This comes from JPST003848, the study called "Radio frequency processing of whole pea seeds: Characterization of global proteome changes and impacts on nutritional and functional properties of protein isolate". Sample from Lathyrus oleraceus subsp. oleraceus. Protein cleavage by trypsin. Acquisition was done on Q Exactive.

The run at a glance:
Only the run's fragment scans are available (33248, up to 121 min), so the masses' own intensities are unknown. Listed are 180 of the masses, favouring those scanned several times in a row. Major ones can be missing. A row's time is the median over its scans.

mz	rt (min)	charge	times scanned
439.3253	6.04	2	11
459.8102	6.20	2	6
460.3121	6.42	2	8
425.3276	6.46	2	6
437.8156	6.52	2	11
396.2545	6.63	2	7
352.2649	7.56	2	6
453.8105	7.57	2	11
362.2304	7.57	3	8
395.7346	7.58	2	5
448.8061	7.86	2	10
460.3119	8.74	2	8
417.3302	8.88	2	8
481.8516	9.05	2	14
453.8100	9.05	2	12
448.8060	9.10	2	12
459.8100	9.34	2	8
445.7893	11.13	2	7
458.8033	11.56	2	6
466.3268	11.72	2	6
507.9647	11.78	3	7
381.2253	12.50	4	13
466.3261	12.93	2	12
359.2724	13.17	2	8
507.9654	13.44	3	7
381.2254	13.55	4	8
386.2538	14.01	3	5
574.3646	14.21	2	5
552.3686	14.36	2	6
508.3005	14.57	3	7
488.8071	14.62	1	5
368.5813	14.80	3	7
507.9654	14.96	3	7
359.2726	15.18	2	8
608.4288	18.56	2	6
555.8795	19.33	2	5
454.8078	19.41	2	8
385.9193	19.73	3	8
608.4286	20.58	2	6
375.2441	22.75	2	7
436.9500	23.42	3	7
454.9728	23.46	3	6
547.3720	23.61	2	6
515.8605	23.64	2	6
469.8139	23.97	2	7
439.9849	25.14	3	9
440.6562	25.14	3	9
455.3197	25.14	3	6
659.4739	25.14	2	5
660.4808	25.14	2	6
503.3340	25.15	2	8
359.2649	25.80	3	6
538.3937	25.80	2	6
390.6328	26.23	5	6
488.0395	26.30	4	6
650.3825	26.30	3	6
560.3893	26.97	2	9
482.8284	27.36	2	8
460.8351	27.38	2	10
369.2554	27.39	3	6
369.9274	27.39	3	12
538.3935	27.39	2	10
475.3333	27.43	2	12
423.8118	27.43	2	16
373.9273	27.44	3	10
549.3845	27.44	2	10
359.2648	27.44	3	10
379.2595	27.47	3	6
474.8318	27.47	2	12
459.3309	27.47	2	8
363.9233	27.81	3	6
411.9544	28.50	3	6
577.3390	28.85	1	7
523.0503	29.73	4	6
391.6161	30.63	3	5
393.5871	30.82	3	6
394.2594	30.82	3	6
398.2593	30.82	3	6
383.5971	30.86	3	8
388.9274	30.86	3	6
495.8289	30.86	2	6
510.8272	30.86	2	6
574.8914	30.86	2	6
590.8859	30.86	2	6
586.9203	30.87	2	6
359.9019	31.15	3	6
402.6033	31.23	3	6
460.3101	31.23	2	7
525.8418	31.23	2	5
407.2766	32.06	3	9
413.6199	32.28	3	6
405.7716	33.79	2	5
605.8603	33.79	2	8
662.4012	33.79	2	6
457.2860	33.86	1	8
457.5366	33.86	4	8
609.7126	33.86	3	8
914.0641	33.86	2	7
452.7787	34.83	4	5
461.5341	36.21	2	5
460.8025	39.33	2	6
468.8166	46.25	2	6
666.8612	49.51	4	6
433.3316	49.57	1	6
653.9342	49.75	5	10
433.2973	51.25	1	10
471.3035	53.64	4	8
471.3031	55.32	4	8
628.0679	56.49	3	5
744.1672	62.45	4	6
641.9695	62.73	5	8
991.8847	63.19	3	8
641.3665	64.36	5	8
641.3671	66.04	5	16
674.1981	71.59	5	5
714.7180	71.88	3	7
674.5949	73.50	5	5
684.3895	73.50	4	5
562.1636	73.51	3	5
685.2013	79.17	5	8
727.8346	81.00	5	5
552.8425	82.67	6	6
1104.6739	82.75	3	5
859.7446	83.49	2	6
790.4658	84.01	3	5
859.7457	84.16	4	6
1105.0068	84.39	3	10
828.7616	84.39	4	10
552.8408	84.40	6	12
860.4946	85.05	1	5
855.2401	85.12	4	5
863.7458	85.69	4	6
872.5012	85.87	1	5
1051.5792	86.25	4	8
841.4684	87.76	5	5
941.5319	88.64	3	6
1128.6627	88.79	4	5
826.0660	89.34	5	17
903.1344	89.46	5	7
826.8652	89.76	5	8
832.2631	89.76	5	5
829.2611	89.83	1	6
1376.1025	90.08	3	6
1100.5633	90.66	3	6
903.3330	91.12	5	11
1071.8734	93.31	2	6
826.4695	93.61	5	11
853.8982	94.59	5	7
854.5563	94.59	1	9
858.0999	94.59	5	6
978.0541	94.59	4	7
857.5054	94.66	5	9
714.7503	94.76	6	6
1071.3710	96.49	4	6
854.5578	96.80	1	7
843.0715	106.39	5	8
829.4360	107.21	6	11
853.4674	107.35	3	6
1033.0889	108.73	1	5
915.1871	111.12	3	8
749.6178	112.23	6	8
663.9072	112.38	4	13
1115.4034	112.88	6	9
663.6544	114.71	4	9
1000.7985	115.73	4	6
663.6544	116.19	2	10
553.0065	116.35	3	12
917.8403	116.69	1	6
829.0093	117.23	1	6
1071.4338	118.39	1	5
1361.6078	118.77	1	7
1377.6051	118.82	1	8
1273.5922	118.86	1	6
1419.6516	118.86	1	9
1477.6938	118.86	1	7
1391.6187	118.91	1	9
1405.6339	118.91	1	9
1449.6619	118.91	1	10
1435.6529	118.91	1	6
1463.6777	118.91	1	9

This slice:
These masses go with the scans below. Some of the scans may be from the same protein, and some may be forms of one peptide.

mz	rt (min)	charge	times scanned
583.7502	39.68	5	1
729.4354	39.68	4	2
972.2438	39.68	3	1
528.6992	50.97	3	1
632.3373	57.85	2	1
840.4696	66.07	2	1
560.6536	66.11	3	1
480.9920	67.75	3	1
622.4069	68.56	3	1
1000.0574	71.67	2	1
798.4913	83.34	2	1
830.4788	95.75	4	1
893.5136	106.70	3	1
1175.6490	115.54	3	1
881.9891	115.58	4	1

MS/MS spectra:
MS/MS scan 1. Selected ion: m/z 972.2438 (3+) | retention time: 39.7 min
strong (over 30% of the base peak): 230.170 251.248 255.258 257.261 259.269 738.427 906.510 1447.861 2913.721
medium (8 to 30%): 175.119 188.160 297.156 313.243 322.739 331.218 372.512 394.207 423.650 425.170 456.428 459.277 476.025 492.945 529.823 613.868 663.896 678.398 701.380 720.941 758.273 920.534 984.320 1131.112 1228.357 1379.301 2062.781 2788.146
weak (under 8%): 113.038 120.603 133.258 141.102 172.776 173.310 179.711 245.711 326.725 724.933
What it could be:
- [TMT6plex]-TQQNK[TMT6plex]PAQLPSK[TMT6plex]PAPPAQAVR - 90%
Fragment annotation: y1 = 175.119; cleaved tag = 230.170; internal PAQ = 297.156; b1 = 331.218; internal PPAQ = 394.207; b2 = 459.277; b5++ = 529.823; b7++ = 613.868; b4 = 701.380; y7 = 738.427; y9 = 906.510; y16-NH3++ = 920.534; y12 = 1447.861

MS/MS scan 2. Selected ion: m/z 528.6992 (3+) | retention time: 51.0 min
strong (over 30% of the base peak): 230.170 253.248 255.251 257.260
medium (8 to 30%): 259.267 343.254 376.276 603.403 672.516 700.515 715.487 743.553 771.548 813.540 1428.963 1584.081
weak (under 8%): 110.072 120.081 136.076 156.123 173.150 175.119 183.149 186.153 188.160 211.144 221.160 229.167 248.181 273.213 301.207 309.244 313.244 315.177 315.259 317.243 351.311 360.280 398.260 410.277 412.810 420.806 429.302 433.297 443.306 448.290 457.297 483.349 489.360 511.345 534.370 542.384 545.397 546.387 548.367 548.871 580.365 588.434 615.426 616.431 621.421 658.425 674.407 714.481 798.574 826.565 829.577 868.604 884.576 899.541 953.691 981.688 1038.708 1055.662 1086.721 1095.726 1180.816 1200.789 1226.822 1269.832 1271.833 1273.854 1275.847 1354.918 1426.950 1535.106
What it could be:
- [TMT6plex]-LK[TMT6plex]APLGGLK[TMT6plex] - 99%
Fragment annotation: cleaved tag = 230.170; a1 = 315.259; b1 = 343.254; y1 = 376.276; y2 = 489.360; b6-NH3++ = 511.345; y3 = 546.387; b7++ = 548.367; y4 = 603.403; y8++ = 621.421; a2 = 672.516; b2 = 700.515; a3 = 743.553; b3 = 771.548; y6 = 813.540; b4 = 868.604; y7 = 884.576; a5 = 953.691; b5 = 981.688; b6 = 1038.708; b7 = 1095.726; precursor = 1584.081

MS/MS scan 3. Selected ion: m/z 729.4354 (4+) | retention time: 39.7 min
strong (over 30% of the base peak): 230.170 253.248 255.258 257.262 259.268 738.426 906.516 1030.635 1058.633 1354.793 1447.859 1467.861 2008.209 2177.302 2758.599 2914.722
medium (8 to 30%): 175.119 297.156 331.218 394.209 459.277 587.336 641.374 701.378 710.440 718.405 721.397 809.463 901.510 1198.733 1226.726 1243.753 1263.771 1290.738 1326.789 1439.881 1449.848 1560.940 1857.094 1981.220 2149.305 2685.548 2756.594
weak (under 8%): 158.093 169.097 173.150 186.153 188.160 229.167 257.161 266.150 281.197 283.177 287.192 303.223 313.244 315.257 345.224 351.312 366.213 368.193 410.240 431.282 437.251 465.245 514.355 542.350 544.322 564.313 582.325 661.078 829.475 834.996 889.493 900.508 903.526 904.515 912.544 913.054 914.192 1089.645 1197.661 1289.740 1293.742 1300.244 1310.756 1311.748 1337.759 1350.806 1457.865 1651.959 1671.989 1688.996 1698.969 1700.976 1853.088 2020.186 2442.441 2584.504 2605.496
Same neutral mass as scan 1, at another charge and at about the same time. Recurring here: scan 1's b1, b2, b4, y1, y7, y9 and y12.
What it could be:
- [TMT6plex]-TQQNK[TMT6plex]PAQLPSK[TMT6plex]PAPPAQAVR - 99%
Fragment annotation: y1-NH3 = 158.093; y1 = 175.119; cleaved tag = 230.170; y2-NH3 = 257.161; internal PAP = 266.150; internal PAQ = 297.156; a1 = 303.223; b1 = 331.218; y3 = 345.224; internal PAQA = 368.193; internal PPAQ = 394.209; internal PAQL = 410.240; a2 = 431.282; b2 = 459.277; internal PPAQA = 465.245; internal PSK[TMT6plex] = 542.350; y5 = 544.322; internal PPAQAV = 564.313; b3 = 587.336; y6 = 641.374; b4 = 701.378; internal PSK[TMT6plex]PA = 710.440; y7-NH3 = 721.397; y7 = 738.426; y8 = 809.463; y9-NH3 = 889.493; y9 = 906.516; a5 = 1030.635; b5 = 1058.633; a7 = 1198.733; b7 = 1226.726; y10 = 1263.771; a8 = 1326.789; b8-NH3 = 1337.759; y11 = 1350.806; b8 = 1354.793; a9 = 1439.881; y12 = 1447.859; b9-H2O = 1449.848; precursor++ = 1457.865; b9 = 1467.861; y13 = 1560.940; b11 = 1651.959; y14-NH3 = 1671.989; y14 = 1688.996; y16 = 1857.094; a14 = 2149.305; b14 = 2177.302; b17 = 2442.441; y20 = 2584.504; precursor = 2914.722

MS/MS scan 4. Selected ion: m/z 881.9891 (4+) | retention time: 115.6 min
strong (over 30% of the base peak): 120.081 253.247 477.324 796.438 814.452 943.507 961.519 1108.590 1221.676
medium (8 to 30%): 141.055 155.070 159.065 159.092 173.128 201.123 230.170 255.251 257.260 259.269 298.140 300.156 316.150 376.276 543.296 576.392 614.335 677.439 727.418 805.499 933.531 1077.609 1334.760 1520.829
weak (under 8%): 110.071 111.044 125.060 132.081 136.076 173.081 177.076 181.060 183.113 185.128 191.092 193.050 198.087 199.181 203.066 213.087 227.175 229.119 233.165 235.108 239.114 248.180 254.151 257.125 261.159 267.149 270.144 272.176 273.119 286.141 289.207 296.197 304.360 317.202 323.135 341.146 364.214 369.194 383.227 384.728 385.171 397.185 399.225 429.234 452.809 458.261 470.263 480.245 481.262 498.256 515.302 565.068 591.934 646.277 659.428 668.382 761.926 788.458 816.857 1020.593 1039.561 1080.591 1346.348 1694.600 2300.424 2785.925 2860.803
What it could be:
- [TMT6plex]-SPEALSFFLLWSLDSILADLGSQQTVTK[TMT6plex] - 99%
Fragment annotation: immonium F = 120.081; immonium W = 159.092; internal LS-CO = 173.128; internal LS-H2O = 183.113; internal AL = 185.128; internal LL-CO = 199.181; internal LS = 201.123; internal DS = 203.066; internal LL = 227.175; internal LD = 229.119; cleaved tag = 230.170; internal FL-CO = 233.165; internal SF = 235.108; internal QQ = 257.125; internal FL = 261.159; internal GSQ = 273.119; internal DLG = 286.141; a1 = 289.207; internal PEA = 298.140; internal LAD = 300.156; internal SLD = 316.150; b1 = 317.202; y1 = 376.276; internal LDSI = 429.234; y2 = 477.324; internal PEALS = 498.256; a3 = 515.302; b3 = 543.296; y3 = 576.392; b4 = 614.335; y4-H2O = 659.428; y4 = 677.439; b5 = 727.418; b6-H2O = 796.438; y5 = 805.499; b6 = 814.452; b7-H2O = 943.507; b7 = 961.519; y7 = 1020.593; y8 = 1077.609; a8 = 1080.591; b8 = 1108.590; b9 = 1221.676; b10 = 1334.760; b11 = 1520.829

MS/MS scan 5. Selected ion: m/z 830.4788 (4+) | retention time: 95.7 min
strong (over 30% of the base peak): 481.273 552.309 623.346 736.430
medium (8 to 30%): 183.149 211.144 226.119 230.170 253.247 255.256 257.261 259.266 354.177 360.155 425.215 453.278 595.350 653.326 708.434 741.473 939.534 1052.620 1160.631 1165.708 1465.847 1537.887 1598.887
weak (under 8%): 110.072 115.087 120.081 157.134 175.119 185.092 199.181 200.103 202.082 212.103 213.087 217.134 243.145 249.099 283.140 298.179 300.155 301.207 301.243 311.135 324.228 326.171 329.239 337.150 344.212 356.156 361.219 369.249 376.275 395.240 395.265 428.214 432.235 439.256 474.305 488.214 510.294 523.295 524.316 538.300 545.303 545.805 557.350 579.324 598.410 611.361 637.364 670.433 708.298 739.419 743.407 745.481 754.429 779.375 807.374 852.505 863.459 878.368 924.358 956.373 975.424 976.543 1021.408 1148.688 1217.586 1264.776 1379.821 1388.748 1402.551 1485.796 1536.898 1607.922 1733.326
What it could be:
- [TMT6plex]-GGHAAIPQQAIDPILAASNVIISLQHLVSR - 99%
Fragment annotation: immonium H = 110.072; y1 = 175.119; internal IP-CO = 183.149; internal DP-CO = 185.092; internal QA = 200.103; internal SN = 202.082; internal IP = 211.144; internal DP = 213.087; internal PQ = 226.119; cleaved tag = 230.170; internal AID = 300.155; internal PIL = 324.228; internal IDP = 326.171; b2 = 344.212; internal PQQ = 354.177; y3 = 361.219; internal ILAA = 369.249; internal PILA = 395.265; internal PQQA = 425.215; internal QAID = 428.214; internal IDPI = 439.256; a3 = 453.278; y4 = 474.305; b3 = 481.273; a4 = 524.316; internal PQQAI = 538.300; b9++ = 545.303; b4 = 552.309; a5 = 595.350; y5 = 611.361; b5 = 623.346; b11++ = 637.364; internal PQQAID = 653.326; a6 = 708.434; b6 = 736.430; y6 = 739.419; b13++ = 743.407; y7 = 852.505; y8 = 939.534; y9 = 1052.620; y10-NH3 = 1148.688; b10 = 1160.631; y10 = 1165.708; y11 = 1264.776; b12 = 1388.748; y13 = 1465.847; b13 = 1485.796; y14 = 1536.898; b14 = 1598.887; y15 = 1607.922

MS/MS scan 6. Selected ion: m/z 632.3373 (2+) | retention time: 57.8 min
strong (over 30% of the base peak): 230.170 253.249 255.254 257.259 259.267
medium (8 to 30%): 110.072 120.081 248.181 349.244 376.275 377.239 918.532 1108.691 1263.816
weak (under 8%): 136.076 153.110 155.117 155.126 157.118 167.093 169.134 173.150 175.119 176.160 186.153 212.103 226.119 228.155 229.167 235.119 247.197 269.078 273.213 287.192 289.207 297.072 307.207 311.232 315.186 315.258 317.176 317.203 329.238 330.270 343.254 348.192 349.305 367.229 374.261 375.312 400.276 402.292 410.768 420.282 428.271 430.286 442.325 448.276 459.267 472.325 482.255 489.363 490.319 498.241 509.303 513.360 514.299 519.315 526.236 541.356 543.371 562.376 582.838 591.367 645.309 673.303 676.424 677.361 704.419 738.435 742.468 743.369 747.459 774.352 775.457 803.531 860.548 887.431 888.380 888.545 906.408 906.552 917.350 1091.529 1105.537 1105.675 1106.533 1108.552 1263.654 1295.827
What it could be: unidentified

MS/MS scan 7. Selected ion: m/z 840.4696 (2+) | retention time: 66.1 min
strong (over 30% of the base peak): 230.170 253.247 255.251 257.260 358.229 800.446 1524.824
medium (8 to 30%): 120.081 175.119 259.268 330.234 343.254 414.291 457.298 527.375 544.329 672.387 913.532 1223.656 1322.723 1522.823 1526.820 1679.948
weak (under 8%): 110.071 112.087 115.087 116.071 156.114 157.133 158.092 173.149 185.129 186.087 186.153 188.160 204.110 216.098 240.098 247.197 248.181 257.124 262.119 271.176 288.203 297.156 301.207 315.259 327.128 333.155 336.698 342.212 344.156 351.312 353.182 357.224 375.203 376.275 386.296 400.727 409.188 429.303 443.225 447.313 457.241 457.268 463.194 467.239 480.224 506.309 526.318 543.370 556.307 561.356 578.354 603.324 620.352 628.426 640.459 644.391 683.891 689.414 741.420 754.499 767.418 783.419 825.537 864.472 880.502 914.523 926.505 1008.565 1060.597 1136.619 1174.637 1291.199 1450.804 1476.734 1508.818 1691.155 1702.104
What it could be:
- [TMT6plex]-QVSQQIFNFAIR - 90%
Fragment annotation: immonium R-NH3 = 112.087; immonium F = 120.081; y1-NH3 = 158.092; y1 = 175.119; cleaved tag = 230.170; y2-NH3 = 271.176; y2 = 288.203; a1 = 330.234; internal NFA = 333.155; y3-NH3 = 342.212; internal SQQ = 344.156; b1 = 358.229; internal IFN = 375.203; internal FNF = 409.188; a2 = 429.303; internal VSQQ = 443.225; internal SQQI = 457.241; b2 = 457.298; internal FNFA = 480.224; y4 = 506.309; b3-H2O = 526.318; b3 = 544.329; y5-NH3 = 603.324; y5 = 620.352; a4 = 644.391; b4 = 672.387; y6 = 767.418; b5-NH3 = 783.419; b5 = 800.446; y7 = 880.502; b6 = 913.532; y8 = 1008.565; b7 = 1060.597; y9 = 1136.619; b8 = 1174.637; y10 = 1223.656; y11 = 1322.723; precursor = 1679.948

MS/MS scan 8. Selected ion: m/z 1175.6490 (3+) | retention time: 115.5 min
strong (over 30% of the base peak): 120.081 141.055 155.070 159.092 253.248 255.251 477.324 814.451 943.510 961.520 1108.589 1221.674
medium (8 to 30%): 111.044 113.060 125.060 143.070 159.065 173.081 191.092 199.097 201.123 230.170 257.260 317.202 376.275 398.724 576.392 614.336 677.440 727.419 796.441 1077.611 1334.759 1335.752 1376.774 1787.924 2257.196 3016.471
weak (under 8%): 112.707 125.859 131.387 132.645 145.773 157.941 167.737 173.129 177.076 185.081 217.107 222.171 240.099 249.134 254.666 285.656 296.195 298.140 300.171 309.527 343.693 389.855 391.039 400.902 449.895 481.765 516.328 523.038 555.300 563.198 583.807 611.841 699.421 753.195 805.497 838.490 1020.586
The same neutral mass as scan 4, in a different charge state and at about the same time. The peaks in common include that scan's b10, y1, y2, y3, y4, y5, y7 and y8.
What it could be:
- [TMT6plex]-SPEALSFFLLWSLDSILADLGSQQTVTK[TMT6plex] - 99%
Fragment annotation: immonium F = 120.081; immonium W = 159.092; internal LS-CO = 173.129; internal LS = 201.123; cleaved tag = 230.170; internal PEA = 298.140; internal LW = 300.171; b1 = 317.202; y1 = 376.275; y2 = 477.324; y3 = 576.392; b4 = 614.336; y4 = 677.440; a5 = 699.421; b5 = 727.419; b6-H2O = 796.441; y5 = 805.497; b6 = 814.451; b7-H2O = 943.510; b7 = 961.520; y7 = 1020.586; y8 = 1077.611; b8 = 1108.589; b9 = 1221.674; b10 = 1334.759; b10 iso1 = 1335.752

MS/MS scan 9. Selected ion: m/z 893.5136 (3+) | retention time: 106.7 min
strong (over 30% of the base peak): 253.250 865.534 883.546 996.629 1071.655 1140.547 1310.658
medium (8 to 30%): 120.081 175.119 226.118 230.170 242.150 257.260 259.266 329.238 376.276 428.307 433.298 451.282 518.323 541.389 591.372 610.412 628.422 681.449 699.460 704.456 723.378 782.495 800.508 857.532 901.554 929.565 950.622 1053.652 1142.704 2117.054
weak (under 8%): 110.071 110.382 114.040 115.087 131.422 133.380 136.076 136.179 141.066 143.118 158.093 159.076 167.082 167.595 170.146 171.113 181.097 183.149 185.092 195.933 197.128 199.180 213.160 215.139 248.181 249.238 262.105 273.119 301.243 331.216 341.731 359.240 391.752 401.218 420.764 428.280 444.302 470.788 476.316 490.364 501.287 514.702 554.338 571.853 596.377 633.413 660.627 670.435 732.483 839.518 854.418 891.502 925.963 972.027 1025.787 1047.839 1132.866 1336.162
What it could be:
- [TMT6plex]-VVLSATTIGALLGLGTQMYSNALR - 99%
Fragment annotation: immonium Y = 136.076; internal SA-H2O = 141.066; internal IG-CO = 143.118; y1-NH3 = 158.093; internal SA = 159.076; internal IG = 171.113; y1 = 175.119; internal TI-H2O = 197.128; internal VL = 213.160; internal TI = 215.139; cleaved tag = 230.170; internal IGA = 242.150; internal SNA = 273.119; a1 = 301.243; b1 = 329.238; y3 = 359.240; b2 = 428.307; b3 = 541.389; b4-H2O = 610.412; b4 = 628.422; b5-H2O = 681.449; b5 = 699.460; y6 = 723.378; b6-H2O = 782.495; b6 = 800.508; y7 = 854.418; b7-H2O = 883.546; b7 = 901.554; b8-H2O = 996.629; b9-H2O = 1053.652; b9 = 1071.655; y10 = 1140.547; b10 = 1142.704; y12 = 1310.658

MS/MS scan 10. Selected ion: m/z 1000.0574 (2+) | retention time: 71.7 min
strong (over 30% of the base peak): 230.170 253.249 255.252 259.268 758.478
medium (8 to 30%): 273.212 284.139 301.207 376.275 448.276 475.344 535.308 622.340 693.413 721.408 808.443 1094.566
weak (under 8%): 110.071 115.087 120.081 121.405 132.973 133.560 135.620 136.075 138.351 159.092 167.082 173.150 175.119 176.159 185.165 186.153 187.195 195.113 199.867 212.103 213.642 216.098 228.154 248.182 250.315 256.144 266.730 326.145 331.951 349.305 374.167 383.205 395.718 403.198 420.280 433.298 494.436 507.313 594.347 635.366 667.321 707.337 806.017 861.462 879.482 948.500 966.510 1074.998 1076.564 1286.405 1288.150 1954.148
What it could be:
- [TMT6plex]-AFSSVSASQFPWVK[TMT6plex] - 99%
Fragment annotation: immonium F = 120.081; immonium W = 159.092; cleaved tag = 230.170; a1 = 273.212; b1 = 301.207; internal SASQ = 374.167; y1 = 376.275; internal PWV = 383.205; a2 = 420.280; b2 = 448.276; y2 = 475.344; a3 = 507.313; b3 = 535.308; a4 = 594.347; b4 = 622.340; a5 = 693.413; b5 = 721.408; y4 = 758.478; b6 = 808.443; b7-H2O = 861.462; b7 = 879.482; b8-H2O = 948.500; b8 = 966.510; b9-H2O = 1076.564; b9 = 1094.566

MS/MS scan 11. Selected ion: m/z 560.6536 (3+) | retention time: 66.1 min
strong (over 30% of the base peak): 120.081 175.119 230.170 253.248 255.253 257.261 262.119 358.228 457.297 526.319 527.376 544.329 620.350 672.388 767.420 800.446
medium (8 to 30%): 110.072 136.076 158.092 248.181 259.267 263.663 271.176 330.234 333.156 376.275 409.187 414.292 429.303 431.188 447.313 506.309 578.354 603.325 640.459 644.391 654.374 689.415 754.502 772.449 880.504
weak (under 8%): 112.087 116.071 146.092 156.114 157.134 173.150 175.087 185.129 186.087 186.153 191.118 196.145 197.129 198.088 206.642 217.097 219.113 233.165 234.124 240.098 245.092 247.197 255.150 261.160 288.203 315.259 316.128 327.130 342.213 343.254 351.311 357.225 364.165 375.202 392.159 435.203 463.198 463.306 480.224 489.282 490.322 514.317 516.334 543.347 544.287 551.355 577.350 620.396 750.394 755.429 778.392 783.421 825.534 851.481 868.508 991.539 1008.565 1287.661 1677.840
Same neutral mass as scan 7, at another charge and at about the same time. The peaks in common include that scan's b5, y1, y2, y4, y5, y6, y7 and y8.
What it could be:
- [TMT6plex]-QVSQQIFNFAIR - 99%
Fragment annotation: immonium R-NH3 = 112.087; immonium F = 120.081; internal AI-CO = 157.134; y1-NH3 = 158.092; y1 = 175.119; internal AI = 185.129; internal FA-CO = 191.118; internal FA = 219.113; cleaved tag = 230.170; internal IF-CO = 233.165; internal FN-CO = 234.124; internal IF = 261.160; internal FN = 262.119; y2-NH3 = 271.176; y2 = 288.203; a1 = 330.234; internal NFA = 333.156; y3-NH3 = 342.213; b1 = 358.228; internal IFN = 375.202; internal FNF = 409.187; a2 = 429.303; b2 = 457.297; internal FNFA = 480.224; y4-NH3 = 489.282; y4 = 506.309; a3 = 516.334; b3-H2O = 526.319; b3 = 544.329; y5-NH3 = 603.325; y5 = 620.350; a4 = 644.391; b4-H2O = 654.374; b4 = 672.388; y6-NH3 = 750.394; y6 = 767.420; a5 = 772.449; b5-NH3 = 783.421; b5 = 800.446; y7 = 880.504; y8-NH3 = 991.539; y8 = 1008.565

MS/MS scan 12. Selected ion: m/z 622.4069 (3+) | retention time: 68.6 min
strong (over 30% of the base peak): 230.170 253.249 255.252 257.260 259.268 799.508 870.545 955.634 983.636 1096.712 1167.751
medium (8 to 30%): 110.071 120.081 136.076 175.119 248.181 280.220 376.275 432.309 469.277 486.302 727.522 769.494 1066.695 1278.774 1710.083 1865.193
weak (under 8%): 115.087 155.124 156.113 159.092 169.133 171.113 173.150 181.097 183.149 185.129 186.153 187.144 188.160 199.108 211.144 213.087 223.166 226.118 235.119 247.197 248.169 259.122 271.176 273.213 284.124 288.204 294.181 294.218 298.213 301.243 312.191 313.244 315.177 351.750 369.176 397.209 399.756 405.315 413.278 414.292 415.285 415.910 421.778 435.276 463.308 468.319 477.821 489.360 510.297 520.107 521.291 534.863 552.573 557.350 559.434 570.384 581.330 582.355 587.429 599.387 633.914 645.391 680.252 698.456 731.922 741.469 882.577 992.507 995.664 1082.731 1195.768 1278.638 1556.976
What it could be:
- [TMT6plex]-K[TMT6plex]PDALIAVLPTLR - 99%
Fragment annotation: y1 = 175.119; cleaved tag = 230.170; y2-NH3 = 271.176; internal PDA = 284.124; y2 = 288.204; internal LPT-H2O = 294.181; b1++ = 294.218; internal ALI = 298.213; internal LPT = 312.191; internal PDAL = 397.209; y4-NH3 = 469.277; y4 = 486.302; a1 = 559.434; internal PDALIA = 581.330; y5-NH3 = 582.355; b1 = 587.429; y5 = 599.387; b8++ = 633.914; y6 = 698.456; y7 = 769.494; b3 = 799.508; b4 = 870.545; y8 = 882.577; a5 = 955.634; b5 = 983.636; y9 = 995.664; y10 = 1066.695; b6 = 1096.712; b7 = 1167.751; y12 = 1278.774; precursor = 1865.193

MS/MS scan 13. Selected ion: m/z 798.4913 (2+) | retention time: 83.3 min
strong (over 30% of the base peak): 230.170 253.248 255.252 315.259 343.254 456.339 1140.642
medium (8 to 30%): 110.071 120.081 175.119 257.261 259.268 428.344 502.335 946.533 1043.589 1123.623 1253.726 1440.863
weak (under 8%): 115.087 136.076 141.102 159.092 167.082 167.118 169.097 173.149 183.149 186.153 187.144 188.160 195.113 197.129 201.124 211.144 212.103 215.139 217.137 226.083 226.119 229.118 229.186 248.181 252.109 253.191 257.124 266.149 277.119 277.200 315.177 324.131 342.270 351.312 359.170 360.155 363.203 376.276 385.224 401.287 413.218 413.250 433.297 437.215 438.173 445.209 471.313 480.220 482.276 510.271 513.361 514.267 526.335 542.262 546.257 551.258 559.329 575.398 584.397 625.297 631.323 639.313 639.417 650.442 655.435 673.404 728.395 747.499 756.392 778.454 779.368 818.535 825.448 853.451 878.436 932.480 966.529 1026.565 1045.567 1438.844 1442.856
What it could be:
- [TMT6plex]-LIPPPAFETLLR - 99%
Fragment annotation: immonium F = 120.081; internal PA-CO = 141.102; internal PP-CO = 167.118; internal PA = 169.097; y1 = 175.119; internal IP-CO = 183.149; internal TL-CO = 187.144; internal PP = 195.113; internal TL-H2O = 197.129; internal IP = 211.144; internal TL = 215.139; cleaved tag = 230.170; internal PPA = 266.149; internal FE = 277.119; a1 = 315.259; b1 = 343.254; internal PPPA = 363.203; y3 = 401.287; internal PPAF = 413.218; a2 = 428.344; internal PAFE = 445.209; b2 = 456.339; y4 = 502.335; internal PPPAF = 510.271; internal PPAFE = 542.262; internal PAFET = 546.257; internal PPPAFE = 639.313; b4 = 650.442; b5 = 747.499; y6 = 778.454; b6 = 818.535; y8 = 946.533; y9-NH3 = 1026.565; y9 = 1043.589; y10-NH3 = 1123.623; y10 = 1140.642; y11 = 1253.726

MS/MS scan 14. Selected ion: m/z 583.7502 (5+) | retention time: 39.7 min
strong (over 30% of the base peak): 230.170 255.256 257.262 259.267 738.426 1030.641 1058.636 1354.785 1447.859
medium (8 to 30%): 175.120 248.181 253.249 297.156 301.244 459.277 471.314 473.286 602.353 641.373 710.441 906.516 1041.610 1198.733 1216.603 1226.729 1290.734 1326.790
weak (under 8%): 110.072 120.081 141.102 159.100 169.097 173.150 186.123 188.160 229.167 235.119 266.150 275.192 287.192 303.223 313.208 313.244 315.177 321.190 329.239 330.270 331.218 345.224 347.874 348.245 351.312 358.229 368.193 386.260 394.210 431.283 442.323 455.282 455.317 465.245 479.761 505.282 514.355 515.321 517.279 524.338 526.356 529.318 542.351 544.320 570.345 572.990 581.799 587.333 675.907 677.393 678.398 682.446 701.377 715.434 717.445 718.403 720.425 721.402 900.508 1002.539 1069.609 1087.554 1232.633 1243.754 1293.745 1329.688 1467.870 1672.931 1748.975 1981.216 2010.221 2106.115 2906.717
The same neutral mass as scan 3, at another charge and at about the same time. The peaks in common include that scan's b9, y1, y3, y5, y6, y7, y9 and y12.
What it could be:
- [TMT6plex]-TQQNK[TMT6plex]PAQLPSK[TMT6plex]PAPPAQAVR - 99%
Fragment annotation: internal PA-CO = 141.102; internal PA = 169.097; y1 = 175.120; cleaved tag = 230.170; internal PAP = 266.150; internal PAQ = 297.156; a1 = 303.223; y6++ = 321.190; b1 = 331.218; y3 = 345.224; internal PAQA = 368.193; internal PPAQ = 394.210; a2 = 431.283; internal K[TMT6plex]P = 455.317; b2 = 459.277; internal PPAQA = 465.245; y4 = 473.286; internal PSK[TMT6plex]-H2O = 524.338; internal K[TMT6plex]PA = 526.356; internal PSK[TMT6plex] = 542.351; y5 = 544.320; b3 = 587.333; y6 = 641.373; y11++ = 675.907; b4 = 701.377; internal PSK[TMT6plex]PA = 710.441; y12-H2O++ = 715.434; y7-NH3 = 721.402; y7 = 738.426; y9 = 906.516; a5 = 1030.641; b5-NH3 = 1041.610; b5 = 1058.636; a7 = 1198.733; b7 = 1226.729; a8 = 1326.790; b8 = 1354.785; y12 = 1447.859; b9 = 1467.870

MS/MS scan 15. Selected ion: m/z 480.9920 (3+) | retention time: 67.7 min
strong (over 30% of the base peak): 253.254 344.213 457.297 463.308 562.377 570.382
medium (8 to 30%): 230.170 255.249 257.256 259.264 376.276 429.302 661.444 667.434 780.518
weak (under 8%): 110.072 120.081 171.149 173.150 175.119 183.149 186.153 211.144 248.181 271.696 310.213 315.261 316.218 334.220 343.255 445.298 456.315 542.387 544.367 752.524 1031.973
What it could be:
- [TMT6plex]-NLLPIVVSK[TMT6plex] - 99%
Fragment annotation: internal LP-CO = 183.149; internal LP = 211.144; cleaved tag = 230.170; internal PIV = 310.213; a1 = 316.218; b1 = 344.213; y1 = 376.276; a2 = 429.302; y2-H2O = 445.298; b2 = 457.297; y2 = 463.308; a3 = 542.387; y3-H2O = 544.367; y3 = 562.377; b3 = 570.382; y4 = 661.444; b4 = 667.434; a5 = 752.524; b5 = 780.518

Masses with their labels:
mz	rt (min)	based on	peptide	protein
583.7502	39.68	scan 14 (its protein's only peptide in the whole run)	[TMT6plex]-TQQNK[TMT6plex]PAQLPSK[TMT6plex]PAPPAQAVR	Hyaluronan/mRNA-binding protein domain-containing protein (A0A9D4XWH1) (rests on one peptide)
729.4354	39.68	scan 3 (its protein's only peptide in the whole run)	[TMT6plex]-TQQNK[TMT6plex]PAQLPSK[TMT6plex]PAPPAQAVR	Hyaluronan/mRNA-binding protein domain-containing protein (A0A9D4XWH1) (rests on one peptide)
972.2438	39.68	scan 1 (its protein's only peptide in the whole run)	[TMT6plex]-TQQNK[TMT6plex]PAQLPSK[TMT6plex]PAPPAQAVR	Hyaluronan/mRNA-binding protein domain-containing protein (A0A9D4XWH1) (rests on one peptide)
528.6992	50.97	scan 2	[TMT6plex]-LK[TMT6plex]APLGGLK[TMT6plex]	60S ribosomal protein L7-4 (A0A9D4VZF6)
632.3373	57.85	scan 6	not assigned	-
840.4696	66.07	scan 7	[TMT6plex]-QVSQQIFNFAIR	Transmembrane protein (A0A9D4VL80)
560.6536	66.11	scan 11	[TMT6plex]-QVSQQIFNFAIR	Transmembrane protein (A0A9D4VL80)
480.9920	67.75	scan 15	[TMT6plex]-NLLPIVVSK[TMT6plex]	Transmembrane protein (A0A9D4VL80)
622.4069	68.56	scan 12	[TMT6plex]-K[TMT6plex]PDALIAVLPTLR	Transmembrane protein (A0A9D4VL80)
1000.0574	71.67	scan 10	[TMT6plex]-AFSSVSASQFPWVK[TMT6plex]	Transmembrane protein (A0A9D4VL80)
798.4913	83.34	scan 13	[TMT6plex]-LIPPPAFETLLR	Transmembrane protein (A0A9D4VL80)
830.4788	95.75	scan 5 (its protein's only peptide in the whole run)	[TMT6plex]-GGHAAIPQQAIDPILAASNVIISLQHLVSR	IAA-amino acid hydrolase ILR1-like 1 (A0A9D5ASI2) (rests on one peptide)
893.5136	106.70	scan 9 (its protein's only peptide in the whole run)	[TMT6plex]-VVLSATTIGALLGLGTQMYSNALR	Excitatory amino acid transporter (A0A9D4VMP8) (rests on one peptide)
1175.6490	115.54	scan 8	[TMT6plex]-SPEALSFFLLWSLDSILADLGSQQTVTK[TMT6plex]	Transmembrane protein (A0A9D4VL80)
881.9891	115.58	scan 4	[TMT6plex]-SPEALSFFLLWSLDSILADLGSQQTVTK[TMT6plex]	Transmembrane protein (A0A9D4VL80)

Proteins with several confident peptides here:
- Scans 4, 7, 8, 10, 11, 12, 13 and 15: 6 peptides of Transmembrane protein (KIW84_072066, A0A9D4VL80). These scans cover residues 175-188, 222-249, 277-289, 325-333, 371-382 and 420-431 of its 580 residues.